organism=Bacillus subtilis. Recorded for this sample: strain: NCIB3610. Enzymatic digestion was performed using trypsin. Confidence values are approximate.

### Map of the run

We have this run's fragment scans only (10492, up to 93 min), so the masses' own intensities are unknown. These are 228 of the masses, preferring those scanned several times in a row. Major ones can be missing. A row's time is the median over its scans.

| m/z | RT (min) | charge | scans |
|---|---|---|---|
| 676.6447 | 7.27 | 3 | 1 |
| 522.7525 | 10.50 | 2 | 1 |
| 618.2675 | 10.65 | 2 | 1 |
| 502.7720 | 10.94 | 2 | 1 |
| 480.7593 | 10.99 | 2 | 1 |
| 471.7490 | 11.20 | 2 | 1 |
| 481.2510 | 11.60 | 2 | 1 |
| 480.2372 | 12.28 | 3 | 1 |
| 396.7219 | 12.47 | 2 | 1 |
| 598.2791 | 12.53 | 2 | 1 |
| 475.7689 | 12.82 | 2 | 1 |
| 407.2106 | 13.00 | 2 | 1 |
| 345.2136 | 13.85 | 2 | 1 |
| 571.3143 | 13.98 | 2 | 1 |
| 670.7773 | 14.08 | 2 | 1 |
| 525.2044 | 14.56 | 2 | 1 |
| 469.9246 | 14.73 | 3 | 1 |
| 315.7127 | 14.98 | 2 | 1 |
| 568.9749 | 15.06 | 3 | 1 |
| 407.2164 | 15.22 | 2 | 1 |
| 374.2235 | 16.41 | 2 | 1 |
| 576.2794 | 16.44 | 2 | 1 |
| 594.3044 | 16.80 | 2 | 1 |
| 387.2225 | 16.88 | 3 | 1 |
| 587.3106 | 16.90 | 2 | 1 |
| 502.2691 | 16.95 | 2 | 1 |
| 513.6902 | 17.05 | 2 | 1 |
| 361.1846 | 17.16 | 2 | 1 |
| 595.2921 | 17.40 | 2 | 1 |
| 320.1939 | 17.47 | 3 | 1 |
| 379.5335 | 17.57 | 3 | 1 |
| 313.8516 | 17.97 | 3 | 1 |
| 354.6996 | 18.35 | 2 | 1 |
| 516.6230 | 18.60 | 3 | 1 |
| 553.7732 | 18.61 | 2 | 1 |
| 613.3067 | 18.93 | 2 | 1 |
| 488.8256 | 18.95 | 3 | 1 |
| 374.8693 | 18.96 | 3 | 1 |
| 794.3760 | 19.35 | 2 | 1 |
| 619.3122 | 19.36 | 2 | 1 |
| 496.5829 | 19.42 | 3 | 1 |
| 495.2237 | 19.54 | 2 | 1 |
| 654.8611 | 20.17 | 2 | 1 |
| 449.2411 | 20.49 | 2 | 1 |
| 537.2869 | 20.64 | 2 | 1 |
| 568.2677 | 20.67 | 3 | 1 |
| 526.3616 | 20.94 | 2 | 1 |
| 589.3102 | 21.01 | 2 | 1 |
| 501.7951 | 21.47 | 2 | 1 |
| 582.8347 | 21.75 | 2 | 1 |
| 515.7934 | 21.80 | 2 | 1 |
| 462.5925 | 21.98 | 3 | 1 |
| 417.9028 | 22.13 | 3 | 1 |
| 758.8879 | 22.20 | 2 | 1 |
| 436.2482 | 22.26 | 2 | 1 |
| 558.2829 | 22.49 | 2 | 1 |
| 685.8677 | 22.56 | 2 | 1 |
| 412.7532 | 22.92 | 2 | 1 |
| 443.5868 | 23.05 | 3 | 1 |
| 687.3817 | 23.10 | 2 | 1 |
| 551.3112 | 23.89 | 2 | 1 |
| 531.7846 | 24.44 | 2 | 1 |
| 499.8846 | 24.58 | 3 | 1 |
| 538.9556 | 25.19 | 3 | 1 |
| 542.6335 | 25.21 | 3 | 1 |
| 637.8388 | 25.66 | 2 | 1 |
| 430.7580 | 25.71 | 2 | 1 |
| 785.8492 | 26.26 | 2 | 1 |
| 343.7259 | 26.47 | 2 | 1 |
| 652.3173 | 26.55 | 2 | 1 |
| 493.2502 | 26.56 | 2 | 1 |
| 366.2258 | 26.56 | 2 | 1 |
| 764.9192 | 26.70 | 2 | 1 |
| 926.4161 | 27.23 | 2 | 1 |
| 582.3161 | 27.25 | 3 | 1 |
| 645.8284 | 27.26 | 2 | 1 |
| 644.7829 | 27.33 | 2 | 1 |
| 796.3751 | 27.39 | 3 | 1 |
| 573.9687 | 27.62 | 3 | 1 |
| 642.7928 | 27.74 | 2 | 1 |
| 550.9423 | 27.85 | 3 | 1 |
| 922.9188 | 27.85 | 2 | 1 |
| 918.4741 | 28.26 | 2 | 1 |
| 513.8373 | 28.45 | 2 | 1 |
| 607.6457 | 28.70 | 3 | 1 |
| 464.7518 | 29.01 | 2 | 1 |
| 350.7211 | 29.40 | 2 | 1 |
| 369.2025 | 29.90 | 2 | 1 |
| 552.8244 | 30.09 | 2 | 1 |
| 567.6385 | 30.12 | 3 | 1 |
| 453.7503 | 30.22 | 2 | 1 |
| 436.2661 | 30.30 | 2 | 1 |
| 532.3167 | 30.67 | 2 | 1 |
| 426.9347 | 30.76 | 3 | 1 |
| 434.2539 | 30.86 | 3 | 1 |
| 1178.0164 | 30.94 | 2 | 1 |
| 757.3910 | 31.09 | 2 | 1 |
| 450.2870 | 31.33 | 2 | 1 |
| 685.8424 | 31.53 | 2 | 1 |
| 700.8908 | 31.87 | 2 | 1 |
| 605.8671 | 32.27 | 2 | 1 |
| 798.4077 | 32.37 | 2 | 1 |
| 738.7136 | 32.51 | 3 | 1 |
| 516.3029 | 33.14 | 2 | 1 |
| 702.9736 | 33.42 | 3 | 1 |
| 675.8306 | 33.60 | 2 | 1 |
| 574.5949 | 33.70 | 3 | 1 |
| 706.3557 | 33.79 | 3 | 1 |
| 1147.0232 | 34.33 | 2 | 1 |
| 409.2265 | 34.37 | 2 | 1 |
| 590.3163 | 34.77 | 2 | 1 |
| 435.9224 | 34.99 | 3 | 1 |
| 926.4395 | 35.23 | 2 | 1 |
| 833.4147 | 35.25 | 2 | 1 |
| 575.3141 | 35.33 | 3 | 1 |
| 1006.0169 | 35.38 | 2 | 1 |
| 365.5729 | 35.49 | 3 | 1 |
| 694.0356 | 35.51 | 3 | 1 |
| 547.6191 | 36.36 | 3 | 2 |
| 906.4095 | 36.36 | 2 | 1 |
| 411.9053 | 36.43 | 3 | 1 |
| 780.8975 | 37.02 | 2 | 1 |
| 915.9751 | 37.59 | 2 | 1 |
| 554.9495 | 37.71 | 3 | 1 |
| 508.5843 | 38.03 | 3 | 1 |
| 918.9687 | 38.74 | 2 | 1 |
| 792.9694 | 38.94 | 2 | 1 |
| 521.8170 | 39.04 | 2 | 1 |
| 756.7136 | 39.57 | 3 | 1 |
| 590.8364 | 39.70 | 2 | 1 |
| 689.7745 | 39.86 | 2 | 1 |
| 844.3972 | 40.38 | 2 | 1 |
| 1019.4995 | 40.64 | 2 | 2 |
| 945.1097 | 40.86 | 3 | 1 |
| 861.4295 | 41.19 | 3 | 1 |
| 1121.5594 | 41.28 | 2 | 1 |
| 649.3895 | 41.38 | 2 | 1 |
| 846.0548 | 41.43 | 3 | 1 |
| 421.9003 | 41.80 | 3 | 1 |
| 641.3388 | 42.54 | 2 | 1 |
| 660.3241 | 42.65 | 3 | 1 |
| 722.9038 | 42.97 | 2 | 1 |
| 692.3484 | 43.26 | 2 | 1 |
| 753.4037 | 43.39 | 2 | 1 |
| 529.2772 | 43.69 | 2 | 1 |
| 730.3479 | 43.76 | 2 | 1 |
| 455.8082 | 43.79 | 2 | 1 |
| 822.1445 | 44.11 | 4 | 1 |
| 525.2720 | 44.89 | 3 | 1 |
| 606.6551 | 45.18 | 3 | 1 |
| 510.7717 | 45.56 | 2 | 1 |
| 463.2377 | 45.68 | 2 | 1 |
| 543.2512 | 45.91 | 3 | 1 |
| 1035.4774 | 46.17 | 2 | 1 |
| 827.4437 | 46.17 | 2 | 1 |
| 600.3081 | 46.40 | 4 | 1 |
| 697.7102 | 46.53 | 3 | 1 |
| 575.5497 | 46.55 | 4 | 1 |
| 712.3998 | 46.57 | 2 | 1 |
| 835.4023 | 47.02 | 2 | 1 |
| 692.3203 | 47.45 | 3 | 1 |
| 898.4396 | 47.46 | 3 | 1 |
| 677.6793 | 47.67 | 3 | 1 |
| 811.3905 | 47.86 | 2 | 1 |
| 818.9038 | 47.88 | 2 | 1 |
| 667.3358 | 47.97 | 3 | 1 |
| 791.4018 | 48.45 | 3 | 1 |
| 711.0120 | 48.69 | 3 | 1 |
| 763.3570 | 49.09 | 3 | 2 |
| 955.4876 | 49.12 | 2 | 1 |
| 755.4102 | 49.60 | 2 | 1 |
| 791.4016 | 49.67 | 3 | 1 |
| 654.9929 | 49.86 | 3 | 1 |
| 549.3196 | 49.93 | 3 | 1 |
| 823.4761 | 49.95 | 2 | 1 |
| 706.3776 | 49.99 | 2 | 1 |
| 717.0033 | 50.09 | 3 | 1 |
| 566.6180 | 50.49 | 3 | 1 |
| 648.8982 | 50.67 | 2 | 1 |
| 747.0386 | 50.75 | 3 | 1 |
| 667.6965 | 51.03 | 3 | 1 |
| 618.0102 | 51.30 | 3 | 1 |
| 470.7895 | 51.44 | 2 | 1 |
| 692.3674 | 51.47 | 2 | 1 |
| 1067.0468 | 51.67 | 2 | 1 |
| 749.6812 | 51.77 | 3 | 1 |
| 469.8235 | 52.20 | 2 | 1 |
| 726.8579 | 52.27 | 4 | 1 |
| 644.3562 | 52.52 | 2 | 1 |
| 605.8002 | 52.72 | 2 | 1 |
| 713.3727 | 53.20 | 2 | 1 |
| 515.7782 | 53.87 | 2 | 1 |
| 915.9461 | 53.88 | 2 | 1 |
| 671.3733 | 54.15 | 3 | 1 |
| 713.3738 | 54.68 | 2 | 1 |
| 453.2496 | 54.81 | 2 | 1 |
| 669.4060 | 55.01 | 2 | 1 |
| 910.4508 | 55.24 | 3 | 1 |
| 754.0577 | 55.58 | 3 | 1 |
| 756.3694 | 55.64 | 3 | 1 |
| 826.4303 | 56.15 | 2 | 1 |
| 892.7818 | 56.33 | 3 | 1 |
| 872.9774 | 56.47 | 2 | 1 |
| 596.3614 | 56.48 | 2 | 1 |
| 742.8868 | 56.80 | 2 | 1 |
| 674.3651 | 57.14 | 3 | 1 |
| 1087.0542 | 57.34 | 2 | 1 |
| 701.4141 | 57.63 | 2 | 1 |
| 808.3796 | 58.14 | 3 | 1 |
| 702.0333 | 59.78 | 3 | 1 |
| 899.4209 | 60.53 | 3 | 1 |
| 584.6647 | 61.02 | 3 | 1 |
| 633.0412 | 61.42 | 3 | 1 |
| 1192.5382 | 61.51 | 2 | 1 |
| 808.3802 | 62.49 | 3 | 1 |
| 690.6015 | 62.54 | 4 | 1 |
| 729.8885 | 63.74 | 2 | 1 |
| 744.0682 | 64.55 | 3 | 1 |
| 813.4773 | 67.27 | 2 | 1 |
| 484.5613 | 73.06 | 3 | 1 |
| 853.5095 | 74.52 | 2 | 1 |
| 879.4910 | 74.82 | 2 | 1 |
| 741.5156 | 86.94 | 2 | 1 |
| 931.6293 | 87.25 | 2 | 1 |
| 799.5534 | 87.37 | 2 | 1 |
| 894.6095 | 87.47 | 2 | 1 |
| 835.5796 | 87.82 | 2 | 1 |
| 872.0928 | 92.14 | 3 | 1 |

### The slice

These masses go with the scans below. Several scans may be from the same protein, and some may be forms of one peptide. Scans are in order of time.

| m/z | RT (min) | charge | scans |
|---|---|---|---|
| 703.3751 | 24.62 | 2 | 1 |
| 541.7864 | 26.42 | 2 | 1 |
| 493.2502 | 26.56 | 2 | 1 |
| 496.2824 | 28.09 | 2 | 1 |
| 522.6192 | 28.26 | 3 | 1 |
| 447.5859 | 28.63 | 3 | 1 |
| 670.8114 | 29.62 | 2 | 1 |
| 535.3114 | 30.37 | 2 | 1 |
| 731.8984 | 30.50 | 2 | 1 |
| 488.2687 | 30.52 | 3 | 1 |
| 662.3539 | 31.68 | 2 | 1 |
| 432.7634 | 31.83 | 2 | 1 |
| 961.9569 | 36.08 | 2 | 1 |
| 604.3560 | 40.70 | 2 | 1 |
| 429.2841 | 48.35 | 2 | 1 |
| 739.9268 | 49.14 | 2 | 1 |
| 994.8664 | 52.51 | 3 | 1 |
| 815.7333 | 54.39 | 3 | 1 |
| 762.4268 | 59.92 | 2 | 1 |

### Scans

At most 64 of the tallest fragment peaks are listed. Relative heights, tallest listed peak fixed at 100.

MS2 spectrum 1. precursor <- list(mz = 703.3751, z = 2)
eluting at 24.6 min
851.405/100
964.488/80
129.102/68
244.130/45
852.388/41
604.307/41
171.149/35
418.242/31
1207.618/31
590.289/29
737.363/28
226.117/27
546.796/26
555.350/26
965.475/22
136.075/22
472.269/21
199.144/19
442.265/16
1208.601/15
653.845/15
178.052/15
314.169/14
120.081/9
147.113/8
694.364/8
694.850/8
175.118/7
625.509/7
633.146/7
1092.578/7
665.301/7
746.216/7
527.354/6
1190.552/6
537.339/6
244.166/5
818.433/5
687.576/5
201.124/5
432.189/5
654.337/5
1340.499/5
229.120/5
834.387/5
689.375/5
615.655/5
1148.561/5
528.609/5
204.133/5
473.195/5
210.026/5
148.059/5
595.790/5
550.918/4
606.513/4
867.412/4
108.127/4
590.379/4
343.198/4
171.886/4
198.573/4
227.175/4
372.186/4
Interpretation: VVDKINFGDGVSR
Chance of being right: 99%
Protein: Ferric uptake regulation protein (fur, P54574)
Fragment ions:
851.405/100 (y8)
964.488/80 (y9)
129.102/68 (n/a)
244.130/45 (int. DK)
852.388/41 (n/a)
604.307/41 (y11++)
171.149/35 (a2)
418.242/31 (y4)
1207.618/31 (y11)
590.289/29 (y6)
737.363/28 (y7)
226.117/27 (n/a)
546.796/26 (y10++)
555.350/26 (b5)
965.475/22 (n/a)
136.075/22 (n/a)
472.269/21 (n/a)
199.144/19 (b2)
442.265/16 (b4)
1208.601/15 (n/a)
653.845/15 (y12++)
178.052/15 (n/a)
314.169/14 (b3)
120.081/9 (imm F)
147.113/8 (n/a)
694.364/8 (parent-H2O++)
694.850/8 (parent-NH3++)
175.118/7 (y1)
625.509/7 (n/a)
633.146/7 (n/a)
1092.578/7 (y10)
665.301/7 (n/a)
746.216/7 (n/a)
527.354/6 (a5)
1190.552/6 (n/a)
537.339/6 (b5-H2O)
244.166/5 (n/a)
818.433/5 (n/a)
687.576/5 (n/a)
201.124/5 (n/a)
432.189/5 (n/a)
654.337/5 (n/a)
1340.499/5 (n/a)
229.120/5 (n/a)
834.387/5 (y8-NH3)
689.375/5 (n/a)
615.655/5 (n/a)
1148.561/5 (n/a)
528.609/5 (n/a)
204.133/5 (n/a)
473.195/5 (n/a)
210.026/5 (n/a)
148.059/5 (n/a)
595.790/5 (y11-NH3++)
550.918/4 (n/a)
606.513/4 (n/a)
867.412/4 (n/a)
108.127/4 (n/a)
590.379/4 (n/a)
343.198/4 (int. VDK)
171.886/4 (n/a)
198.573/4 (n/a)
227.175/4 (n/a)
372.186/4 (n/a)

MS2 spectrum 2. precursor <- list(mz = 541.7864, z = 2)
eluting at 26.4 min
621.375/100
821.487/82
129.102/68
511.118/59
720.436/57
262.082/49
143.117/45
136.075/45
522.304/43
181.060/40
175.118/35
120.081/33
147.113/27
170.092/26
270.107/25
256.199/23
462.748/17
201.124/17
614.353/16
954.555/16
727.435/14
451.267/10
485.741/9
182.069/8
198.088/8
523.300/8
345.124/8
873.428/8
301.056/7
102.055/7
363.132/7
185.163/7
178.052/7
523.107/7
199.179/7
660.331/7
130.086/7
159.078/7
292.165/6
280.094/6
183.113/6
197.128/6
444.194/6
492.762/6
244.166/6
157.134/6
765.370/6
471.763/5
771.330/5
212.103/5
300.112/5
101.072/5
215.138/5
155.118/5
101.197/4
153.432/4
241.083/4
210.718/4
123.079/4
Interpretation: NM[Oxidation]TVVAYIR
Chance of being right: 99%
Protein: Uncharacterized protein YojF (yojF, O31858)
Fragment ions:
621.375/100 (y5)
821.487/82 (y7)
129.102/68 (n/a)
511.118/59 (n/a)
720.436/57 (y6)
262.082/49 (b2)
143.117/45 (n/a)
136.075/45 (imm Y)
522.304/43 (y4)
181.060/40 (n/a)
175.118/35 (y1)
120.081/33 (n/a)
147.113/27 (n/a)
170.092/26 (n/a)
270.107/25 (n/a)
256.199/23 (n/a)
462.748/17 (n/a)
201.124/17 (int. TV)
614.353/16 (n/a)
954.555/16 (n/a)
727.435/14 (n/a)
451.267/10 (y3)
485.741/9 (n/a)
182.069/8 (n/a)
198.088/8 (b2-CH4SO)
523.300/8 (n/a)
345.124/8 (b3-H2O)
873.428/8 (n/a)
301.056/7 (n/a)
102.055/7 (n/a)
363.132/7 (b3)
185.163/7 (n/a)
178.052/7 (n/a)
523.107/7 (n/a)
199.179/7 (n/a)
660.331/7 (n/a)
130.086/7 (n/a)
159.078/7 (n/a)
292.165/6 (n/a)
280.094/6 (n/a)
183.113/6 (int. TV-H2O)
197.128/6 (n/a)
444.194/6 (b4-H2O)
492.762/6 (n/a)
244.166/6 (n/a)
157.134/6 (n/a)
765.370/6 (n/a)
471.763/5 (n/a)
771.330/5 (n/a)
212.103/5 (n/a)
300.112/5 (n/a)
101.072/5 (n/a)
215.138/5 (n/a)
155.118/5 (n/a)
101.197/4 (n/a)
153.432/4 (n/a)
241.083/4 (n/a)
210.718/4 (n/a)
123.079/4 (n/a)

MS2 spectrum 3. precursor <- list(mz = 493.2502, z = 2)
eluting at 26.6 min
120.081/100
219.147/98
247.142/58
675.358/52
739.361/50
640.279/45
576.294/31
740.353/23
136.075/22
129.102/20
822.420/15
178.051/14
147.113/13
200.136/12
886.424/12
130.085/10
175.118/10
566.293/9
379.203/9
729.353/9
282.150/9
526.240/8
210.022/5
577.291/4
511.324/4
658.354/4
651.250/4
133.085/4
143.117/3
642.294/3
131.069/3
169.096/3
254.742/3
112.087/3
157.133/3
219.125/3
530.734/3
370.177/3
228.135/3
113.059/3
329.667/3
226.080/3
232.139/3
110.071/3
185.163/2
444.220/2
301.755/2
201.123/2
Interpretation: VFVNM[Oxidation]FGR
Chance of being right: 99%
Protein: Transcription termination/antitermination protein NusG (nusG, Q06795)
Fragment ions:
120.081/100 (imm F)
219.147/98 (a2)
247.142/58 (b2)
675.358/52 (n/a)
739.361/50 (y6)
640.279/45 (y5)
576.294/31 (n/a)
740.353/23 (n/a)
136.075/22 (n/a)
129.102/20 (n/a)
822.420/15 (y7-CH4SO)
178.051/14 (n/a)
147.113/13 (n/a)
200.136/12 (n/a)
886.424/12 (y7)
130.085/10 (n/a)
175.118/10 (y1)
566.293/9 (n/a)
379.203/9 (y3)
729.353/9 (n/a)
282.150/9 (n/a)
526.240/8 (y4)
210.022/5 (n/a)
577.291/4 (n/a)
511.324/4 (n/a)
658.354/4 (n/a)
651.250/4 (n/a)
133.085/4 (n/a)
143.117/3 (n/a)
642.294/3 (n/a)
131.069/3 (n/a)
169.096/3 (n/a)
254.742/3 (n/a)
112.087/3 (imm R-NH3)
157.133/3 (n/a)
219.125/3 (n/a)
530.734/3 (n/a)
370.177/3 (y6++)
228.135/3 (n/a)
113.059/3 (n/a)
329.667/3 (n/a)
226.080/3 (n/a)
232.139/3 (y2)
110.071/3 (n/a)
185.163/2 (n/a)
444.220/2 (n/a)
301.755/2 (n/a)
201.123/2 (n/a)

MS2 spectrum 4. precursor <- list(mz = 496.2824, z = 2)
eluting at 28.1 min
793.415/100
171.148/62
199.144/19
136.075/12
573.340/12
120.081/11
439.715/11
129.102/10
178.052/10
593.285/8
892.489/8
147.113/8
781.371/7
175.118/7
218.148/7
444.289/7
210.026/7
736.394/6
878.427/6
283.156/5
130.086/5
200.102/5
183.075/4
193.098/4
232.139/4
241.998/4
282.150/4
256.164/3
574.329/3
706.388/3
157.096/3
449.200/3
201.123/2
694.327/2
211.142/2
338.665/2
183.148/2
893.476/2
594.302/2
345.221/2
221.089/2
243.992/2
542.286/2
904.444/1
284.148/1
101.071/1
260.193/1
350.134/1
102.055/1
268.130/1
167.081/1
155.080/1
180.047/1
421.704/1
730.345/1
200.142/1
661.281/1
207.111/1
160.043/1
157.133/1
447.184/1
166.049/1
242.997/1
Interpretation: VVGYEVLGR
Chance of being right: 99%
Protein: Uncharacterized EAL-domain containing protein YkuI (ykuI, O35014)
Fragment ions:
793.415/100 (y7)
171.148/62 (a2)
199.144/19 (b2)
136.075/12 (imm Y)
573.340/12 (y5)
120.081/11 (n/a)
439.715/11 (n/a)
129.102/10 (int. VG-CO)
178.052/10 (n/a)
593.285/8 (n/a)
892.489/8 (y8)
147.113/8 (n/a)
781.371/7 (n/a)
175.118/7 (y1)
218.148/7 (n/a)
444.289/7 (y4)
210.026/7 (n/a)
736.394/6 (y6)
878.427/6 (n/a)
283.156/5 (n/a)
130.086/5 (n/a)
200.102/5 (n/a)
183.075/4 (n/a)
193.098/4 (int. GY-CO)
232.139/4 (y2)
241.998/4 (n/a)
282.150/4 (n/a)
256.164/3 (b3)
574.329/3 (n/a)
706.388/3 (n/a)
157.096/3 (int. VG)
449.200/3 (int. VGYE)
201.123/2 (n/a)
694.327/2 (n/a)
211.142/2 (n/a)
338.665/2 (n/a)
183.148/2 (n/a)
893.476/2 (n/a)
594.302/2 (n/a)
345.221/2 (y3)
221.089/2 (int. GY)
243.992/2 (n/a)
542.286/2 (n/a)
904.444/1 (n/a)
284.148/1 (n/a)
101.071/1 (n/a)
260.193/1 (n/a)
350.134/1 (int. GYE)
102.055/1 (imm E)
268.130/1 (n/a)
167.081/1 (n/a)
155.080/1 (n/a)
180.047/1 (n/a)
421.704/1 (n/a)
730.345/1 (n/a)
200.142/1 (n/a)
661.281/1 (n/a)
207.111/1 (n/a)
160.043/1 (n/a)
157.133/1 (n/a)
447.184/1 (n/a)
166.049/1 (n/a)
242.997/1 (n/a)

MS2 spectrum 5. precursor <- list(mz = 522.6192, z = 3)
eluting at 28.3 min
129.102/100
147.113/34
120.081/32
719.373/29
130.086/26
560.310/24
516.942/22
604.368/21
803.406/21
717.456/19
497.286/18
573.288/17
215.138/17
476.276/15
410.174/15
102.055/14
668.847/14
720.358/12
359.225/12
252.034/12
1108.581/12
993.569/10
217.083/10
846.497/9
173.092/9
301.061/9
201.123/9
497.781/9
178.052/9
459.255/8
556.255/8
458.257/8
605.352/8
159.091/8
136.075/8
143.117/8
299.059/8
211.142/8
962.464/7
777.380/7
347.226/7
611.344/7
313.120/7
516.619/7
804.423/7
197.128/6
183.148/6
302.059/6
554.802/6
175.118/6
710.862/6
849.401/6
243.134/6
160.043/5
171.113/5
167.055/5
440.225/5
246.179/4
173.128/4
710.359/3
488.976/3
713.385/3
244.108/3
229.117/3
Interpretation: KTDIDFELKETVK
Chance of being right: 99%
Protein: Transcription termination/antitermination protein NusG (nusG, Q06795)
Fragment ions:
129.102/100 (y1-H2O)
147.113/34 (y1)
120.081/32 (imm F)
719.373/29 (y12++)
130.086/26 (y1-NH3)
560.310/24 (n/a)
516.942/22 (parent-NH3+++)
604.368/21 (y5)
803.406/21 (n/a)
717.456/19 (y6)
497.286/18 (y8++)
573.288/17 (b5)
215.138/17 (int. EL-CO)
476.276/15 (y4)
410.174/15 (n/a)
102.055/14 (imm E)
668.847/14 (y11++)
720.358/12 (b6)
359.225/12 (y6++)
252.034/12 (n/a)
1108.581/12 (y9)
993.569/10 (y8)
217.083/10 (int. TD)
846.497/9 (y7)
173.092/9 (b3++)
301.061/9 (n/a)
201.123/9 (int. TV)
497.781/9 (n/a)
178.052/9 (n/a)
459.255/8 (n/a)
556.255/8 (b5-NH3)
458.257/8 (b4)
605.352/8 (n/a)
159.091/8 (n/a)
136.075/8 (n/a)
143.117/8 (n/a)
299.059/8 (n/a)
211.142/8 (n/a)
962.464/7 (b8)
777.380/7 (n/a)
347.226/7 (y3)
611.344/7 (y10++)
313.120/7 (n/a)
516.619/7 (parent-H2O+++)
804.423/7 (n/a)
197.128/6 (n/a)
183.148/6 (n/a)
302.059/6 (n/a)
554.802/6 (y9++)
175.118/6 (n/a)
710.862/6 (y12-NH3++)
849.401/6 (b7)
243.134/6 (int. EL)
160.043/5 (n/a)
171.113/5 (n/a)
167.055/5 (n/a)
440.225/5 (n/a)
246.179/4 (y2)
173.128/4 (int. TV-CO)
710.359/3 (b12++)
488.976/3 (n/a)
713.385/3 (n/a)
244.108/3 (n/a)
229.117/3 (int. DI)

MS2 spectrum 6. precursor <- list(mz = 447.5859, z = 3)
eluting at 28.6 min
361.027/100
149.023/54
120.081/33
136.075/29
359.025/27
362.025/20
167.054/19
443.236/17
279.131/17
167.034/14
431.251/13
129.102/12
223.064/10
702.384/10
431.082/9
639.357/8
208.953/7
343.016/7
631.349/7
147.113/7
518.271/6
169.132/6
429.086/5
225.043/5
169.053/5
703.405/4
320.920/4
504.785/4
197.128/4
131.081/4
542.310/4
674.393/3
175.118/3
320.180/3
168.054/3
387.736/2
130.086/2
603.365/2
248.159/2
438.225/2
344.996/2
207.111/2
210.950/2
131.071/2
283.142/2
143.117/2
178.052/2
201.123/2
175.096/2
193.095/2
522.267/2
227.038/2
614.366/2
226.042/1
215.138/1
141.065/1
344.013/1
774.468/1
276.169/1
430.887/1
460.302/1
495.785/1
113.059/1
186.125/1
Interpretation: DRVFIAPVGGGPR
Chance of being right: 99%
Protein: Uncharacterized protein YodI (yodI, O34654)
Fragment ions:
361.027/100 (n/a)
149.023/54 (n/a)
120.081/33 (imm F)
136.075/29 (n/a)
359.025/27 (n/a)
362.025/20 (n/a)
167.054/19 (n/a)
443.236/17 (y5)
279.131/17 (n/a)
167.034/14 (n/a)
431.251/13 (n/a)
129.102/12 (n/a)
223.064/10 (n/a)
702.384/10 (b6)
431.082/9 (n/a)
639.357/8 (y7)
208.953/7 (n/a)
343.016/7 (n/a)
631.349/7 (b5)
147.113/7 (n/a)
518.271/6 (b4)
169.132/6 (n/a)
429.086/5 (n/a)
225.043/5 (n/a)
169.053/5 (n/a)
703.405/4 (n/a)
320.920/4 (n/a)
504.785/4 (n/a)
197.128/4 (n/a)
131.081/4 (n/a)
542.310/4 (y6)
674.393/3 (a6)
175.118/3 (y1)
320.180/3 (y7++)
168.054/3 (n/a)
387.736/2 (n/a)
130.086/2 (n/a)
603.365/2 (n/a)
248.159/2 (n/a)
438.225/2 (n/a)
344.996/2 (n/a)
207.111/2 (n/a)
210.950/2 (n/a)
131.071/2 (n/a)
283.142/2 (n/a)
143.117/2 (n/a)
178.052/2 (n/a)
201.123/2 (n/a)
175.096/2 (n/a)
193.095/2 (n/a)
522.267/2 (n/a)
227.038/2 (n/a)
614.366/2 (n/a)
226.042/1 (n/a)
215.138/1 (n/a)
141.065/1 (n/a)
344.013/1 (n/a)
774.468/1 (n/a)
276.169/1 (n/a)
430.887/1 (n/a)
460.302/1 (n/a)
495.785/1 (n/a)
113.059/1 (n/a)
186.125/1 (n/a)

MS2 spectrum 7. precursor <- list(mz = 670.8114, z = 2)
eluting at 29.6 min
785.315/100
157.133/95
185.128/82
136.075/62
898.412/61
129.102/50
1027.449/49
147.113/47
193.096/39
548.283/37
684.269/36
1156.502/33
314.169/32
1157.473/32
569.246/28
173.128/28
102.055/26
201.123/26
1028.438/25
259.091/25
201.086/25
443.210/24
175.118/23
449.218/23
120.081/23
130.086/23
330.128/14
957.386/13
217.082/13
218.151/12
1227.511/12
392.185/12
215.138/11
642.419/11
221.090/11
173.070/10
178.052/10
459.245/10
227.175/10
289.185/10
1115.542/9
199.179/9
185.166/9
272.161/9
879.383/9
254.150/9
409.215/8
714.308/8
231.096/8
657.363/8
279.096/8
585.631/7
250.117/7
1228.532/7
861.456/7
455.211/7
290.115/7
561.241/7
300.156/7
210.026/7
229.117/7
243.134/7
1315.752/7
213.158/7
Interpretation: LAEELTDC[Carbamidomethyl]SFR
Chance of being right: 99%
Protein: Uncharacterized EAL-domain containing protein YkuI (ykuI, O35014)
Fragment ions:
785.315/100 (y6)
157.133/95 (a2)
185.128/82 (b2)
136.075/62 (n/a)
898.412/61 (y7)
129.102/50 (n/a)
1027.449/49 (y8)
147.113/47 (n/a)
193.096/39 (n/a)
548.283/37 (n/a)
684.269/36 (y5)
1156.502/33 (y9)
314.169/32 (b3)
1157.473/32 (n/a)
569.246/28 (y4)
173.128/28 (n/a)
102.055/26 (imm E)
201.123/26 (n/a)
1028.438/25 (n/a)
259.091/25 (int. EE)
201.086/25 (int. AE)
443.210/24 (b4)
175.118/23 (y1)
449.218/23 (n/a)
120.081/23 (imm F)
130.086/23 (n/a)
330.128/14 (int. AEE)
957.386/13 (n/a)
217.082/13 (int. TD)
218.151/12 (n/a)
1227.511/12 (y10)
392.185/12 (y3-NH3)
215.138/11 (int. LT)
642.419/11 (n/a)
221.090/11 (n/a)
173.070/10 (n/a)
178.052/10 (n/a)
459.245/10 (n/a)
227.175/10 (n/a)
289.185/10 (n/a)
1115.542/9 (n/a)
199.179/9 (n/a)
185.166/9 (n/a)
272.161/9 (n/a)
879.383/9 (n/a)
254.150/9 (n/a)
409.215/8 (y3)
714.308/8 (n/a)
231.096/8 (int. EE-CO)
657.363/8 (n/a)
279.096/8 (n/a)
585.631/7 (n/a)
250.117/7 (n/a)
1228.532/7 (n/a)
861.456/7 (n/a)
455.211/7 (n/a)
290.115/7 (n/a)
561.241/7 (n/a)
300.156/7 (n/a)
210.026/7 (n/a)
229.117/7 (n/a)
243.134/7 (int. EL)
1315.752/7 (n/a)
213.158/7 (n/a)

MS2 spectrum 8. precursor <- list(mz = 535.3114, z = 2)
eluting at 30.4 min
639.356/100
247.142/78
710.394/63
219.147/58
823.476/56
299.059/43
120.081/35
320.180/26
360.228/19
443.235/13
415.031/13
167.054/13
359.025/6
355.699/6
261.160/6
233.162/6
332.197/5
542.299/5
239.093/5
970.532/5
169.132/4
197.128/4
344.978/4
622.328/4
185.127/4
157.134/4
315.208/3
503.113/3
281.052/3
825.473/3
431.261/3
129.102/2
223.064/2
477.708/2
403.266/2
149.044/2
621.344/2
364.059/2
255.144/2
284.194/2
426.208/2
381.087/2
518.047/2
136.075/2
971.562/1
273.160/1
Compared with scan 6, this peptide measures about 271.13 Da lighter. Shared peaks include that scan's y5, y6, y7 and y7++. Moved by the same mass: scan 6's b4 to 247.142 (b2 here), b5 to 360.228 (b3 here), b6 to 431.261 (b4 here).
Interpretation: VFIAPVGGGPR
Chance of being right: 99%
Protein: Uncharacterized protein YodI (yodI, O34654)
Fragment ions:
639.356/100 (y7)
247.142/78 (b2)
710.394/63 (y8)
219.147/58 (a2)
823.476/56 (y9)
299.059/43 (n/a)
120.081/35 (imm F)
320.180/26 (y7++)
360.228/19 (b3)
443.235/13 (y5)
415.031/13 (n/a)
167.054/13 (n/a)
359.025/6 (n/a)
355.699/6 (y8++)
261.160/6 (int. FI)
233.162/6 (int. FI-CO)
332.197/5 (int. FIA)
542.299/5 (y6)
239.093/5 (n/a)
970.532/5 (y10)
169.132/4 (int. PV-CO)
197.128/4 (int. PV)
344.978/4 (n/a)
622.328/4 (y7-NH3)
185.127/4 (int. IA)
157.134/4 (int. IA-CO)
315.208/3 (n/a)
503.113/3 (n/a)
281.052/3 (n/a)
825.473/3 (n/a)
431.261/3 (b4)
129.102/2 (n/a)
223.064/2 (n/a)
477.708/2 (n/a)
403.266/2 (a4)
149.044/2 (n/a)
621.344/2 (n/a)
364.059/2 (n/a)
255.144/2 (y2-NH3)
284.194/2 (n/a)
426.208/2 (y5-NH3)
381.087/2 (n/a)
518.047/2 (n/a)
136.075/2 (n/a)
971.562/1 (n/a)
273.160/1 (n/a)

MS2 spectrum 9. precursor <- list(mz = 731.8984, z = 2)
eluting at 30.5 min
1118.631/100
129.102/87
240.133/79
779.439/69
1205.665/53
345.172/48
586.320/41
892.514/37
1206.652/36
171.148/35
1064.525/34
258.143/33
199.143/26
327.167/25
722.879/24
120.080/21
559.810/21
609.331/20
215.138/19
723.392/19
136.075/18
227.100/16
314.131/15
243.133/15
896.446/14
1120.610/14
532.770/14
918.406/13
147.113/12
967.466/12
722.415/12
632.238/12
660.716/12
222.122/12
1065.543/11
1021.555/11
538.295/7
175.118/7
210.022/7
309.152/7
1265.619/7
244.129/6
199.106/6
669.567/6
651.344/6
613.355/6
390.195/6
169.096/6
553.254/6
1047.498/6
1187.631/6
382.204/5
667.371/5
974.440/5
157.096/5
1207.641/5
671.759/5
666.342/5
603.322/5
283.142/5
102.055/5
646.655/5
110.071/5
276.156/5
Interpretation: EKSPEIGLATVYR
Chance of being right: 99%
Protein: Ferric uptake regulation protein (fur, P54574)
Fragment ions:
1118.631/100 (y10)
129.102/87 (n/a)
240.133/79 (b2-H2O)
779.439/69 (y7)
1205.665/53 (y11)
345.172/48 (b3)
586.320/41 (n/a)
892.514/37 (y8)
1206.652/36 (n/a)
171.148/35 (n/a)
1064.525/34 (n/a)
258.143/33 (b2)
199.143/26 (n/a)
327.167/25 (b3-H2O)
722.879/24 (parent-H2O++)
120.080/21 (n/a)
559.810/21 (y10++)
609.331/20 (y5)
215.138/19 (int. EI-CO)
723.392/19 (parent-NH3++)
136.075/18 (imm Y)
227.100/16 (int. PE)
314.131/15 (int. SPE)
243.133/15 (int. EI)
896.446/14 (n/a)
1120.610/14 (n/a)
532.770/14 (n/a)
918.406/13 (n/a)
147.113/12 (n/a)
967.466/12 (n/a)
722.415/12 (y6)
632.238/12 (n/a)
660.716/12 (n/a)
222.122/12 (n/a)
1065.543/11 (n/a)
1021.555/11 (y9)
538.295/7 (y4)
175.118/7 (y1)
210.022/7 (n/a)
309.152/7 (n/a)
1265.619/7 (n/a)
244.129/6 (n/a)
199.106/6 (int. PE-CO)
669.567/6 (n/a)
651.344/6 (n/a)
613.355/6 (n/a)
390.195/6 (n/a)
169.096/6 (n/a)
553.254/6 (b5-H2O)
1047.498/6 (n/a)
1187.631/6 (y11-H2O)
382.204/5 (n/a)
667.371/5 (y12++)
974.440/5 (n/a)
157.096/5 (n/a)
1207.641/5 (n/a)
671.759/5 (n/a)
666.342/5 (b6-H2O)
603.322/5 (y11++)
283.142/5 (n/a)
102.055/5 (a1)
646.655/5 (n/a)
110.071/5 (n/a)
276.156/5 (n/a)

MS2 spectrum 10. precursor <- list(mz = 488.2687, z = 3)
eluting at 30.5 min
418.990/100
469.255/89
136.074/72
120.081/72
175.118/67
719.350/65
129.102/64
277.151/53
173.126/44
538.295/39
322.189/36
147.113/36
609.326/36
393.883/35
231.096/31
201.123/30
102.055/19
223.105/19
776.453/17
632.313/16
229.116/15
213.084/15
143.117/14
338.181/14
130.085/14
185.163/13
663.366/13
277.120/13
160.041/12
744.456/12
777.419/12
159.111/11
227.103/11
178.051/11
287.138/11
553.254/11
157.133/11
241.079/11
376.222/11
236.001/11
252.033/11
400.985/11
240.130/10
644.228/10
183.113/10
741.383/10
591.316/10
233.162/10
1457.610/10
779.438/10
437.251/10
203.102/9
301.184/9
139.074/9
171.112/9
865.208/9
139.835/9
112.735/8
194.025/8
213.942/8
The same neutral mass as scan 9, in a different charge state and at about the same time. The peaks in common include scan 9's y1, y4, y5 and y7.
Interpretation: EKSPEIGLATVYR
Chance of being right: 99%
Protein: Ferric uptake regulation protein (fur, P54574)
Fragment ions:
418.990/100 (n/a)
469.255/89 (n/a)
136.074/72 (imm Y)
120.081/72 (n/a)
175.118/67 (y1)
719.350/65 (n/a)
129.102/64 (n/a)
277.151/53 (n/a)
173.126/44 (n/a)
538.295/39 (y4)
322.189/36 (n/a)
147.113/36 (n/a)
609.326/36 (y5)
393.883/35 (n/a)
231.096/31 (n/a)
201.123/30 (n/a)
102.055/19 (a1)
223.105/19 (n/a)
776.453/17 (n/a)
632.313/16 (n/a)
229.116/15 (n/a)
213.084/15 (n/a)
143.117/14 (n/a)
338.181/14 (y2)
130.085/14 (n/a)
185.163/13 (n/a)
663.366/13 (n/a)
277.120/13 (n/a)
160.041/12 (n/a)
744.456/12 (n/a)
777.419/12 (n/a)
159.111/11 (n/a)
227.103/11 (n/a)
178.051/11 (n/a)
287.138/11 (n/a)
553.254/11 (b5-H2O)
157.133/11 (n/a)
241.079/11 (n/a)
376.222/11 (n/a)
236.001/11 (n/a)
252.033/11 (n/a)
400.985/11 (n/a)
240.130/10 (b2-H2O)
644.228/10 (n/a)
183.113/10 (n/a)
741.383/10 (n/a)
591.316/10 (y5-H2O)
233.162/10 (n/a)
1457.610/10 (n/a)
779.438/10 (y7)
437.251/10 (y3)
203.102/9 (n/a)
301.184/9 (n/a)
139.074/9 (n/a)
171.112/9 (n/a)
865.208/9 (n/a)
139.835/9 (n/a)
112.735/8 (n/a)
194.025/8 (n/a)
213.942/8 (n/a)

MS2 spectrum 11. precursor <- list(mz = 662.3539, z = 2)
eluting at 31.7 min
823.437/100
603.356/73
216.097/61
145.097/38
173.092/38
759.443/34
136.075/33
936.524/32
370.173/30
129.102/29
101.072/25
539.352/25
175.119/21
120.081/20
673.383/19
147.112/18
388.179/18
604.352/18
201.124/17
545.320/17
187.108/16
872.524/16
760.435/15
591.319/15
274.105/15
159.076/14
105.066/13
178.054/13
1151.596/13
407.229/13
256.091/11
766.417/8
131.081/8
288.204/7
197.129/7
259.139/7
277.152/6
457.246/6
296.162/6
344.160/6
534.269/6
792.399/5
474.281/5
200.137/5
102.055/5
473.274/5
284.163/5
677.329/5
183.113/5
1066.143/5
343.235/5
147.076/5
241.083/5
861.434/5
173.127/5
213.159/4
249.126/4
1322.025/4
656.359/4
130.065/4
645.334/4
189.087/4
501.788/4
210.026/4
Interpretation: TASQIGYPVM[Oxidation]LK
Chance of being right: 99%
Protein: Biotin carboxylase 2 (accC2, O34544)
Fragment ions:
823.437/100 (y7)
603.356/73 (y5)
216.097/61 (int. SQ)
145.097/38 (a2)
173.092/38 (b2)
759.443/34 (y7-CH4SO)
136.075/33 (imm Y)
936.524/32 (y8)
370.173/30 (b4-H2O)
129.102/29 (y1-H2O)
101.072/25 (imm Q)
539.352/25 (y5-CH4SO)
175.119/21 (n/a)
120.081/20 (n/a)
673.383/19 (n/a)
147.112/18 (y1)
388.179/18 (b4)
604.352/18 (n/a)
201.124/17 (n/a)
545.320/17 (n/a)
187.108/16 (n/a)
872.524/16 (y8-CH4SO)
760.435/15 (n/a)
591.319/15 (n/a)
274.105/15 (n/a)
159.076/14 (int. AS)
105.066/13 (n/a)
178.054/13 (n/a)
1151.596/13 (y10)
407.229/13 (y3)
256.091/11 (n/a)
766.417/8 (y6)
131.081/8 (int. AS-CO)
288.204/7 (n/a)
197.129/7 (int. PV)
259.139/7 (n/a)
277.152/6 (n/a)
457.246/6 (int. PVM[Oxidation]L)
296.162/6 (n/a)
344.160/6 (n/a)
534.269/6 (n/a)
792.399/5 (n/a)
474.281/5 (n/a)
200.137/5 (n/a)
102.055/5 (n/a)
473.274/5 (n/a)
284.163/5 (n/a)
677.329/5 (n/a)
183.113/5 (n/a)
1066.143/5 (n/a)
343.235/5 (y3-CH4SO)
147.076/5 (n/a)
241.083/5 (n/a)
861.434/5 (n/a)
173.127/5 (n/a)
213.159/4 (n/a)
249.126/4 (n/a)
1322.025/4 (n/a)
656.359/4 (n/a)
130.065/4 (n/a)
645.334/4 (n/a)
189.087/4 (n/a)
501.788/4 (n/a)
210.026/4 (n/a)

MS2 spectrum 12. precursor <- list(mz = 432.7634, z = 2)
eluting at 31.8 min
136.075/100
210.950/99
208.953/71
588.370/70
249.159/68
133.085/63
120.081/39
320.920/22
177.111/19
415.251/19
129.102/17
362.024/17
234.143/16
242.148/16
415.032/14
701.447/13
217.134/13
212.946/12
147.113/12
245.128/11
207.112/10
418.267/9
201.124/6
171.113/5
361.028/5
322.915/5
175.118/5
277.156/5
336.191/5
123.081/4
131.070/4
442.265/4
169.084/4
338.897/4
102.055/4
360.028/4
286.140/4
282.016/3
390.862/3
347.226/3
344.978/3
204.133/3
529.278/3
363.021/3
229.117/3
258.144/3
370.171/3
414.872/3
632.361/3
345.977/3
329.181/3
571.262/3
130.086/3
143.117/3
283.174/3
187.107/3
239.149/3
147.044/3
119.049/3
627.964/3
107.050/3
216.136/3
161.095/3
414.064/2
Interpretation: YIGLALSK
Chance of being right: 99%
Protein: Nucleoside permease NupC (nupC, P39141)
Fragment ions:
136.075/100 (imm Y)
210.950/99 (n/a)
208.953/71 (n/a)
588.370/70 (y6)
249.159/68 (a2)
133.085/63 (n/a)
120.081/39 (n/a)
320.920/22 (n/a)
177.111/19 (n/a)
415.251/19 (n/a)
129.102/17 (y1-H2O)
362.024/17 (n/a)
234.143/16 (y2)
242.148/16 (int. GLA)
415.032/14 (n/a)
701.447/13 (y7)
217.134/13 (n/a)
212.946/12 (n/a)
147.113/12 (y1)
245.128/11 (n/a)
207.112/10 (n/a)
418.267/9 (y4)
201.124/6 (y4-NH3++)
171.113/5 (n/a)
361.028/5 (n/a)
322.915/5 (n/a)
175.118/5 (n/a)
277.156/5 (b2)
336.191/5 (n/a)
123.081/4 (n/a)
131.070/4 (n/a)
442.265/4 (n/a)
169.084/4 (n/a)
338.897/4 (n/a)
102.055/4 (n/a)
360.028/4 (n/a)
286.140/4 (n/a)
282.016/3 (n/a)
390.862/3 (n/a)
347.226/3 (y3)
344.978/3 (n/a)
204.133/3 (n/a)
529.278/3 (n/a)
363.021/3 (n/a)
229.117/3 (n/a)
258.144/3 (n/a)
370.171/3 (n/a)
414.872/3 (n/a)
632.361/3 (n/a)
345.977/3 (n/a)
329.181/3 (n/a)
571.262/3 (n/a)
130.086/3 (y1-NH3)
143.117/3 (n/a)
283.174/3 (n/a)
187.107/3 (n/a)
239.149/3 (n/a)
147.044/3 (n/a)
119.049/3 (n/a)
627.964/3 (n/a)
107.050/3 (n/a)
216.136/3 (y2-H2O)
161.095/3 (n/a)
414.064/2 (n/a)

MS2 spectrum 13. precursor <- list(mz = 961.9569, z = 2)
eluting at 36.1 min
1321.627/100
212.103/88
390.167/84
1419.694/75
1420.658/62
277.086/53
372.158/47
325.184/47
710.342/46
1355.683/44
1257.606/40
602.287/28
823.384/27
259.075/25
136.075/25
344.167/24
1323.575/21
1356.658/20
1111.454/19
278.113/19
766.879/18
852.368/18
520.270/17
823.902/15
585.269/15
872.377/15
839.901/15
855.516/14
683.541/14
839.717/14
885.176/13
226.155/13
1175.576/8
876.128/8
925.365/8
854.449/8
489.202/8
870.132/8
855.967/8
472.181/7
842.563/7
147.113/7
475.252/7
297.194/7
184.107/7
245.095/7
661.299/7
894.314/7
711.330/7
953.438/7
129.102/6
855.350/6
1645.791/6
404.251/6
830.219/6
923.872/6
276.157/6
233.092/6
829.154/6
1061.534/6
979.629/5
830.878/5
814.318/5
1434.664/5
Interpretation: YNPNLPLSVC[Carbamidomethyl]M[Oxidation]ENVEK
Chance of being right: 98%
Protein: Uncharacterized protein YpjQ (ypjQ, P54173)
Fragment ions:
1321.627/100 (y11)
212.103/88 (n/a)
390.167/84 (n/a)
1419.694/75 (n/a)
1420.658/62 (n/a)
277.086/53 (n/a)
372.158/47 (n/a)
325.184/47 (int. PNL)
710.342/46 (n/a)
1355.683/44 (n/a)
1257.606/40 (y11-CH4SO)
602.287/28 (b5)
823.384/27 (y14++)
259.075/25 (n/a)
136.075/25 (imm Y)
344.167/24 (n/a)
1323.575/21 (n/a)
1356.658/20 (n/a)
1111.454/19 (y9)
278.113/19 (b2)
766.879/18 (n/a)
852.368/18 (n/a)
520.270/17 (n/a)
823.902/15 (n/a)
585.269/15 (b5-NH3)
872.377/15 (n/a)
839.901/15 (n/a)
855.516/14 (n/a)
683.541/14 (n/a)
839.717/14 (n/a)
885.176/13 (n/a)
226.155/13 (n/a)
1175.576/8 (n/a)
876.128/8 (n/a)
925.365/8 (y7)
854.449/8 (n/a)
489.202/8 (b4)
870.132/8 (n/a)
855.967/8 (n/a)
472.181/7 (b4-NH3)
842.563/7 (n/a)
147.113/7 (y1)
475.252/7 (n/a)
297.194/7 (n/a)
184.107/7 (n/a)
245.095/7 (n/a)
661.299/7 (y11++)
894.314/7 (n/a)
711.330/7 (n/a)
953.438/7 (parent-NH3++)
129.102/6 (y1-H2O)
855.350/6 (n/a)
1645.791/6 (y14)
404.251/6 (n/a)
830.219/6 (n/a)
923.872/6 (n/a)
276.157/6 (y2)
233.092/6 (n/a)
829.154/6 (n/a)
1061.534/6 (n/a)
979.629/5 (n/a)
830.878/5 (n/a)
814.318/5 (n/a)
1434.664/5 (b12)

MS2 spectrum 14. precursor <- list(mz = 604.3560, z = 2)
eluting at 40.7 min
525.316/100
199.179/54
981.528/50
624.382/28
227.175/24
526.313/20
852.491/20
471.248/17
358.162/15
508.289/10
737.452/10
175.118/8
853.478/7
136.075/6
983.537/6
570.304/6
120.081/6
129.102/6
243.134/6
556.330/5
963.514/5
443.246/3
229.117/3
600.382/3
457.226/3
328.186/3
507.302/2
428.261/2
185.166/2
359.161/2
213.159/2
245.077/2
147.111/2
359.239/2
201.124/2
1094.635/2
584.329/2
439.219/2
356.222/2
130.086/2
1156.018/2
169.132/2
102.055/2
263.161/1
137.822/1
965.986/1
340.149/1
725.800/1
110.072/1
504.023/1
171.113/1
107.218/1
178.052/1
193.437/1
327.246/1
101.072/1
Interpretation: IIEDLVPPGVR
Chance of being right: 99%
Protein: Putative zinc metalloprotease YwhC (ywhC, P70995)
Fragment ions:
525.316/100 (y5)
199.179/54 (a2)
981.528/50 (y9)
624.382/28 (y6)
227.175/24 (b2)
526.313/20 (n/a)
852.491/20 (y8)
471.248/17 (b4)
358.162/15 (int. IED)
508.289/10 (y5-NH3)
737.452/10 (y7)
175.118/8 (y1)
853.478/7 (n/a)
136.075/6 (n/a)
983.537/6 (n/a)
570.304/6 (n/a)
120.081/6 (n/a)
129.102/6 (n/a)
243.134/6 (int. IE)
556.330/5 (a5)
963.514/5 (y9-H2O)
443.246/3 (n/a)
229.117/3 (int. DL)
600.382/3 (n/a)
457.226/3 (int. EDLV)
328.186/3 (int. DLV)
507.302/2 (n/a)
428.261/2 (y4)
185.166/2 (int. LV-CO)
359.161/2 (n/a)
213.159/2 (int. LV)
245.077/2 (int. ED)
147.111/2 (n/a)
359.239/2 (n/a)
201.124/2 (int. DL-CO)
1094.635/2 (y10)
584.329/2 (b5)
439.219/2 (n/a)
356.222/2 (b3)
130.086/2 (n/a)
1156.018/2 (n/a)
169.132/2 (n/a)
102.055/2 (imm E)
263.161/1 (y5++)
137.822/1 (n/a)
965.986/1 (n/a)
340.149/1 (int. IED-H2O)
725.800/1 (n/a)
110.072/1 (n/a)
504.023/1 (n/a)
171.113/1 (n/a)
107.218/1 (n/a)
178.052/1 (n/a)
193.437/1 (n/a)
327.246/1 (n/a)
101.072/1 (n/a)

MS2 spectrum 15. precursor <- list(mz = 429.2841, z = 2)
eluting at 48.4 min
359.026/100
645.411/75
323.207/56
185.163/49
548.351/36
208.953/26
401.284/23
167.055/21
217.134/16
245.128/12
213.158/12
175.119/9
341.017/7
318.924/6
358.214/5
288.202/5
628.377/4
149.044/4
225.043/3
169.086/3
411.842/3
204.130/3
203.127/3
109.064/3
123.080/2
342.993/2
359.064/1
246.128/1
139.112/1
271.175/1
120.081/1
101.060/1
Interpretation: VLPFIIR
Chance of being right: 90%
Lower-ranked matches: VLPFLIR (10%)
Protein: Nucleoside permease NupC (nupC, P39141) (or a close relative)
Fragment ions (first sequence):
359.026/100 (n/a)
645.411/75 (y5)
323.207/56 (y5++)
185.163/49 (a2)
548.351/36 (y4)
208.953/26 (n/a)
401.284/23 (y3)
167.055/21 (n/a)
217.134/16 (int. PF-CO)
245.128/12 (int. PF)
213.158/12 (b2)
175.119/9 (y1)
341.017/7 (n/a)
318.924/6 (n/a)
358.214/5 (int. LPF)
288.202/5 (y2)
628.377/4 (y5-NH3)
149.044/4 (n/a)
225.043/3 (n/a)
169.086/3 (n/a)
411.842/3 (n/a)
204.130/3 (n/a)
203.127/3 (n/a)
109.064/3 (n/a)
123.080/2 (n/a)
342.993/2 (n/a)
359.064/1 (n/a)
246.128/1 (n/a)
139.112/1 (n/a)
271.175/1 (y2-NH3)
120.081/1 (imm F)
101.060/1 (n/a)

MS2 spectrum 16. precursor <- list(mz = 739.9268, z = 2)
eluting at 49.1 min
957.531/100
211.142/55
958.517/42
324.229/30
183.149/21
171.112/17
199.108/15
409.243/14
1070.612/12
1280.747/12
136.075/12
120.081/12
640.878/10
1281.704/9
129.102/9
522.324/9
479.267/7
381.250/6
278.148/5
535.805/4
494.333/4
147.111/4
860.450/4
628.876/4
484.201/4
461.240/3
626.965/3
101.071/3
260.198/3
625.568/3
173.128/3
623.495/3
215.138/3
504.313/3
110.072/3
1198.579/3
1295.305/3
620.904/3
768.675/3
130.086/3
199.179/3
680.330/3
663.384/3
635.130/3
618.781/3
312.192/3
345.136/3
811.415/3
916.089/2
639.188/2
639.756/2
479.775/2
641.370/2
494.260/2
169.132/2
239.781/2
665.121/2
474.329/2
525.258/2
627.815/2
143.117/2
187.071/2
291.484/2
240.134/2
Interpretation: PTPLLPGEAETILK
Chance of being right: 90%
Protein: Transcription termination/antitermination protein NusG (nusG, Q06795)
Fragment ions:
957.531/100 (y9)
211.142/55 (int. PL)
958.517/42 (n/a)
324.229/30 (int. PLL)
183.149/21 (int. PL-CO)
171.112/17 (a2)
199.108/15 (b2)
409.243/14 (b4)
1070.612/12 (y10)
1280.747/12 (y12)
136.075/12 (n/a)
120.081/12 (n/a)
640.878/10 (y12++)
1281.704/9 (n/a)
129.102/9 (y1-H2O)
522.324/9 (b5)
479.267/7 (y9++)
381.250/6 (a4)
278.148/5 (b3-H2O)
535.805/4 (y10++)
494.333/4 (a5)
147.111/4 (y1)
860.450/4 (n/a)
628.876/4 (n/a)
484.201/4 (int. PGEAE)
461.240/3 (n/a)
626.965/3 (n/a)
101.071/3 (n/a)
260.198/3 (y2)
625.568/3 (n/a)
173.128/3 (n/a)
623.495/3 (n/a)
215.138/3 (int. TI)
504.313/3 (b5-H2O)
110.072/3 (n/a)
1198.579/3 (n/a)
1295.305/3 (n/a)
620.904/3 (n/a)
768.675/3 (n/a)
130.086/3 (y1-NH3)
199.179/3 (n/a)
680.330/3 (n/a)
663.384/3 (n/a)
635.130/3 (n/a)
618.781/3 (n/a)
312.192/3 (int. TPL)
345.136/3 (n/a)
811.415/3 (n/a)
916.089/2 (n/a)
639.188/2 (n/a)
639.756/2 (n/a)
479.775/2 (n/a)
641.370/2 (n/a)
494.260/2 (n/a)
169.132/2 (n/a)
239.781/2 (n/a)
665.121/2 (n/a)
474.329/2 (y4)
525.258/2 (n/a)
627.815/2 (n/a)
143.117/2 (n/a)
187.071/2 (int. GE)
291.484/2 (n/a)
240.134/2 (n/a)

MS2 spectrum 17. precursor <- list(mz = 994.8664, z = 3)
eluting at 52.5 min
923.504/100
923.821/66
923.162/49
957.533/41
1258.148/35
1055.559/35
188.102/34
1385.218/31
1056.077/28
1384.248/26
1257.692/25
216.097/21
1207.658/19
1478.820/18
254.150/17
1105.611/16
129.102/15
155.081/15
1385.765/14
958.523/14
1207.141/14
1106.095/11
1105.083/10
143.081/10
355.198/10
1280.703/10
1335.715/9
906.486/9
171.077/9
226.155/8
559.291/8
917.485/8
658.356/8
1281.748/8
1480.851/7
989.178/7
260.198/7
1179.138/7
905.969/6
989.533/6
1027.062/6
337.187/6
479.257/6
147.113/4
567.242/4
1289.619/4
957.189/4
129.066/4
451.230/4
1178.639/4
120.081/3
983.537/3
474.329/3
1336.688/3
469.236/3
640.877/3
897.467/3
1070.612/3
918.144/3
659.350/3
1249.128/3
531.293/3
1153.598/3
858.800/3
Against scan 16, the neutral mass is about 1503.74 Da heavier. Shared peaks include scan 16's y1, y2, y4, y9, y9++, y10 and y12++.
Interpretation: NTPGVTGFVGSAGSGSKPTPLLPGEAETILK
Chance of being right: 99%
Protein: Transcription termination/antitermination protein NusG (nusG, Q06795)
Fragment ions:
923.504/100 (y29+++ M+1)
923.821/66 (n/a)
923.162/49 (y29+++)
957.533/41 (y9)
1258.148/35 (n/a)
1055.559/35 (y22++)
188.102/34 (a2)
1385.218/31 (n/a)
1056.077/28 (n/a)
1384.248/26 (y29++)
1257.692/25 (y26++)
216.097/21 (b2)
1207.658/19 (n/a)
1478.820/18 (y14)
254.150/17 (int. PGV)
1105.611/16 (n/a)
129.102/15 (y1-H2O)
155.081/15 (n/a)
1385.765/14 (n/a)
958.523/14 (n/a)
1207.141/14 (y25++)
1106.095/11 (n/a)
1105.083/10 (n/a)
143.081/10 (n/a)
355.198/10 (int. TPGV)
1280.703/10 (n/a)
1335.715/9 (y28++)
906.486/9 (n/a)
171.077/9 (n/a)
226.155/8 (n/a)
559.291/8 (int. PGVTGF)
917.485/8 (n/a)
658.356/8 (n/a)
1281.748/8 (n/a)
1480.851/7 (n/a)
989.178/7 (parent-NH3+++)
260.198/7 (y2)
1179.138/7 (y24++ M+1)
905.969/6 (n/a)
989.533/6 (n/a)
1027.062/6 (y21++)
337.187/6 (n/a)
479.257/6 (y9++)
147.113/4 (y1)
567.242/4 (n/a)
1289.619/4 (b15)
957.189/4 (n/a)
129.066/4 (n/a)
451.230/4 (b5-H2O)
1178.639/4 (y24++)
120.081/3 (imm F)
983.537/3 (y20++)
474.329/3 (y4)
1336.688/3 (n/a)
469.236/3 (b5)
640.877/3 (y12++)
897.467/3 (n/a)
1070.612/3 (y10)
918.144/3 (n/a)
659.350/3 (n/a)
1249.128/3 (n/a)
531.293/3 (n/a)
1153.598/3 (n/a)
858.800/3 (n/a)

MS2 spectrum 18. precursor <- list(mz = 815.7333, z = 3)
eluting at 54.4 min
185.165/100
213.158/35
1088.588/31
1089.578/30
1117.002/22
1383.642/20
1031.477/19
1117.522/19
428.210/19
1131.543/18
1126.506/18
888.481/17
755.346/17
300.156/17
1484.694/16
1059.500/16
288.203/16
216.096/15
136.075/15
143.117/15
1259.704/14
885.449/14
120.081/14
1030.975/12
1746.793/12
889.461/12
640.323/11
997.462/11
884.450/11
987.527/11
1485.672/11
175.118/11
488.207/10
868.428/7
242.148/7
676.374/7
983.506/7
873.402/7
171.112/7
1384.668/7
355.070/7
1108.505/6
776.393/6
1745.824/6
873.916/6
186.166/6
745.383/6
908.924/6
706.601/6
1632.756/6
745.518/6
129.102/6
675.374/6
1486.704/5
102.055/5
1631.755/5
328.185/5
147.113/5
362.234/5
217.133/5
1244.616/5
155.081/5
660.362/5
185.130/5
Interpretation: VIDGPFANFTGSIEEIDYDKSK
Chance of being right: 99%
Protein: Transcription termination/antitermination protein NusG (nusG, Q06795)
Fragment ions:
185.165/100 (a2)
213.158/35 (b2)
1088.588/31 (n/a)
1089.578/30 (n/a)
1117.002/22 (y20++)
1383.642/20 (y12)
1031.477/19 (y18++ M+1)
1117.522/19 (n/a)
428.210/19 (n/a)
1131.543/18 (n/a)
1126.506/18 (y9)
888.481/17 (n/a)
755.346/17 (y6)
300.156/17 (n/a)
1484.694/16 (y13)
1059.500/16 (y19++)
288.203/16 (n/a)
216.096/15 (n/a)
136.075/15 (imm Y)
143.117/15 (n/a)
1259.704/14 (n/a)
885.449/14 (n/a)
120.081/14 (imm F)
1030.975/12 (y18++)
1746.793/12 (n/a)
889.461/12 (n/a)
640.323/11 (y5)
997.462/11 (y8)
884.450/11 (n/a)
987.527/11 (n/a)
1485.672/11 (n/a)
175.118/11 (n/a)
488.207/10 (n/a)
868.428/7 (y7)
242.148/7 (n/a)
676.374/7 (n/a)
983.506/7 (n/a)
873.402/7 (y15++)
171.112/7 (n/a)
1384.668/7 (n/a)
355.070/7 (n/a)
1108.505/6 (y9-H2O)
776.393/6 (n/a)
1745.824/6 (y15)
873.916/6 (n/a)
186.166/6 (a2 M+1)
745.383/6 (n/a)
908.924/6 (y16++)
706.601/6 (n/a)
1632.756/6 (y14 M+1)
745.518/6 (n/a)
129.102/6 (y1-H2O)
675.374/6 (n/a)
1486.704/5 (n/a)
102.055/5 (imm E)
1631.755/5 (y14)
328.185/5 (b3)
147.113/5 (y1)
362.234/5 (y3)
217.133/5 (n/a)
1244.616/5 (n/a)
155.081/5 (n/a)
660.362/5 (n/a)
185.130/5 (n/a)

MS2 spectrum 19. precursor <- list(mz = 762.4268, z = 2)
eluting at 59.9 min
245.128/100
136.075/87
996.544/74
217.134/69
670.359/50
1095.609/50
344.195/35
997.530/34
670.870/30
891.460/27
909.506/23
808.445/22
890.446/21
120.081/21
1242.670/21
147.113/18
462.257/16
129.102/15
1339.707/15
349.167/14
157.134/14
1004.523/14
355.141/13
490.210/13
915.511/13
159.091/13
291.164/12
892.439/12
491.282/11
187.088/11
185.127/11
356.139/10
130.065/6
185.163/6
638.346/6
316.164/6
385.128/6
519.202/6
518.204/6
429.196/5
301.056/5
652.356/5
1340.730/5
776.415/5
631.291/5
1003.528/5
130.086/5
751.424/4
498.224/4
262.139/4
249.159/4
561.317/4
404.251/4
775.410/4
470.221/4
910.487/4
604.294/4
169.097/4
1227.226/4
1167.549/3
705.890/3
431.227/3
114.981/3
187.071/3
Interpretation: IAPFVSTGLFSLSGK
Chance of being right: 99%
Protein: Coproporphyrinogen III oxidase (cgoX, P32397)
Fragment ions:
245.128/100 (n/a)
136.075/87 (n/a)
996.544/74 (y10)
217.134/69 (n/a)
670.359/50 (y13++)
1095.609/50 (y11)
344.195/35 (int. PFV)
997.530/34 (n/a)
670.870/30 (n/a)
891.460/27 (n/a)
909.506/23 (y9)
808.445/22 (y8)
890.446/21 (n/a)
120.081/21 (imm F)
1242.670/21 (y12)
147.113/18 (y1)
462.257/16 (n/a)
129.102/15 (y1-H2O)
1339.707/15 (y13)
349.167/14 (n/a)
157.134/14 (a2)
1004.523/14 (n/a)
355.141/13 (n/a)
490.210/13 (n/a)
915.511/13 (n/a)
159.091/13 (n/a)
291.164/12 (y3)
892.439/12 (n/a)
491.282/11 (y5)
187.088/11 (n/a)
185.127/11 (b2)
356.139/10 (n/a)
130.065/6 (n/a)
185.163/6 (n/a)
638.346/6 (y6)
316.164/6 (int. APF)
385.128/6 (n/a)
519.202/6 (n/a)
518.204/6 (n/a)
429.196/5 (n/a)
301.056/5 (n/a)
652.356/5 (n/a)
1340.730/5 (n/a)
776.415/5 (n/a)
631.291/5 (n/a)
1003.528/5 (n/a)
130.086/5 (y1-NH3)
751.424/4 (y7)
498.224/4 (n/a)
262.139/4 (n/a)
249.159/4 (n/a)
561.317/4 (n/a)
404.251/4 (y4)
775.410/4 (n/a)
470.221/4 (n/a)
910.487/4 (n/a)
604.294/4 (n/a)
169.097/4 (n/a)
1227.226/4 (n/a)
1167.549/3 (n/a)
705.890/3 (y14++)
431.227/3 (int. PFVS)
114.981/3 (n/a)
187.071/3 (n/a)

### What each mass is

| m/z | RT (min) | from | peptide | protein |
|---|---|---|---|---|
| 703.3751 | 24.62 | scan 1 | VVDKINFGDGVSR | fur |
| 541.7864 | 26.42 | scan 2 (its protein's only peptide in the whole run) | NM[Oxidation]TVVAYIR | yojF (rests on one peptide) |
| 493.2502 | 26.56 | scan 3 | VFVNM[Oxidation]FGR | nusG |
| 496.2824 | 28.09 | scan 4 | VVGYEVLGR | ykuI |
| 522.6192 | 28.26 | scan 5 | KTDIDFELKETVK | nusG |
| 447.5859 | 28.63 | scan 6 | DRVFIAPVGGGPR | yodI |
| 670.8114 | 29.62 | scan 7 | LAEELTDC[Carbamidomethyl]SFR | ykuI |
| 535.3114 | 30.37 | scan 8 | VFIAPVGGGPR | yodI |
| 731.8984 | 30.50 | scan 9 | EKSPEIGLATVYR | fur |
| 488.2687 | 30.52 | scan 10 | EKSPEIGLATVYR | fur |
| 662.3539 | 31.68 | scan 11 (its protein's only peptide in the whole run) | TASQIGYPVM[Oxidation]LK | accC2 (rests on one peptide) |
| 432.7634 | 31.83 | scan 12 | YIGLALSK | nupC |
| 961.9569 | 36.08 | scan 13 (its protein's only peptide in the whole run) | YNPNLPLSVC[Carbamidomethyl]M[Oxidation]ENVEK | ypjQ (rests on one peptide) |
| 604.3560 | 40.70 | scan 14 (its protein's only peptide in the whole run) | IIEDLVPPGVR | ywhC (rests on one peptide) |
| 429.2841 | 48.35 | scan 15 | VLPFIIR | nupC (or a close relative) |
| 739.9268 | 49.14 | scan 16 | PTPLLPGEAETILK | nusG |
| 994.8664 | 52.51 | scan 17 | NTPGVTGFVGSAGSGSKPTPLLPGEAETILK | nusG |
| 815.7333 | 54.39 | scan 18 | VIDGPFANFTGSIEEIDYDKSK | nusG |
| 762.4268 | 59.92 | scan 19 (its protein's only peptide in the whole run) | IAPFVSTGLFSLSGK | cgoX (rests on one peptide) |

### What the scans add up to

- Scans 1, 9 and 10: 2 peptides of Ferric uptake regulation protein (fur, P54574). These scans cover residues 49-61 and 71-83 of its 149 residues.
- Scans 3, 5, 16, 17 and 18: 5 peptides of Transcription termination/antitermination protein NusG (nusG, Q06795). These scans cover residues 81-111, 119-153 and 156-163 of its 177 residues.
- Scans 4 and 7: 2 peptides of Uncharacterized EAL-domain containing protein YkuI (ykuI, O35014). These scans cover residues 29-37 and 301-311 of its 407 residues.
- Scans 6 and 8: 2 peptides of Uncharacterized protein YodI (yodI, O34654). These scans cover residues 36-48 of its 83 residues.
- Scans 12 and 15: 2 peptides of Nucleoside permease NupC (nupC, P39141). These scans cover residues 112-126 of its 393 residues. 1 of the peptides could also come from a close relative.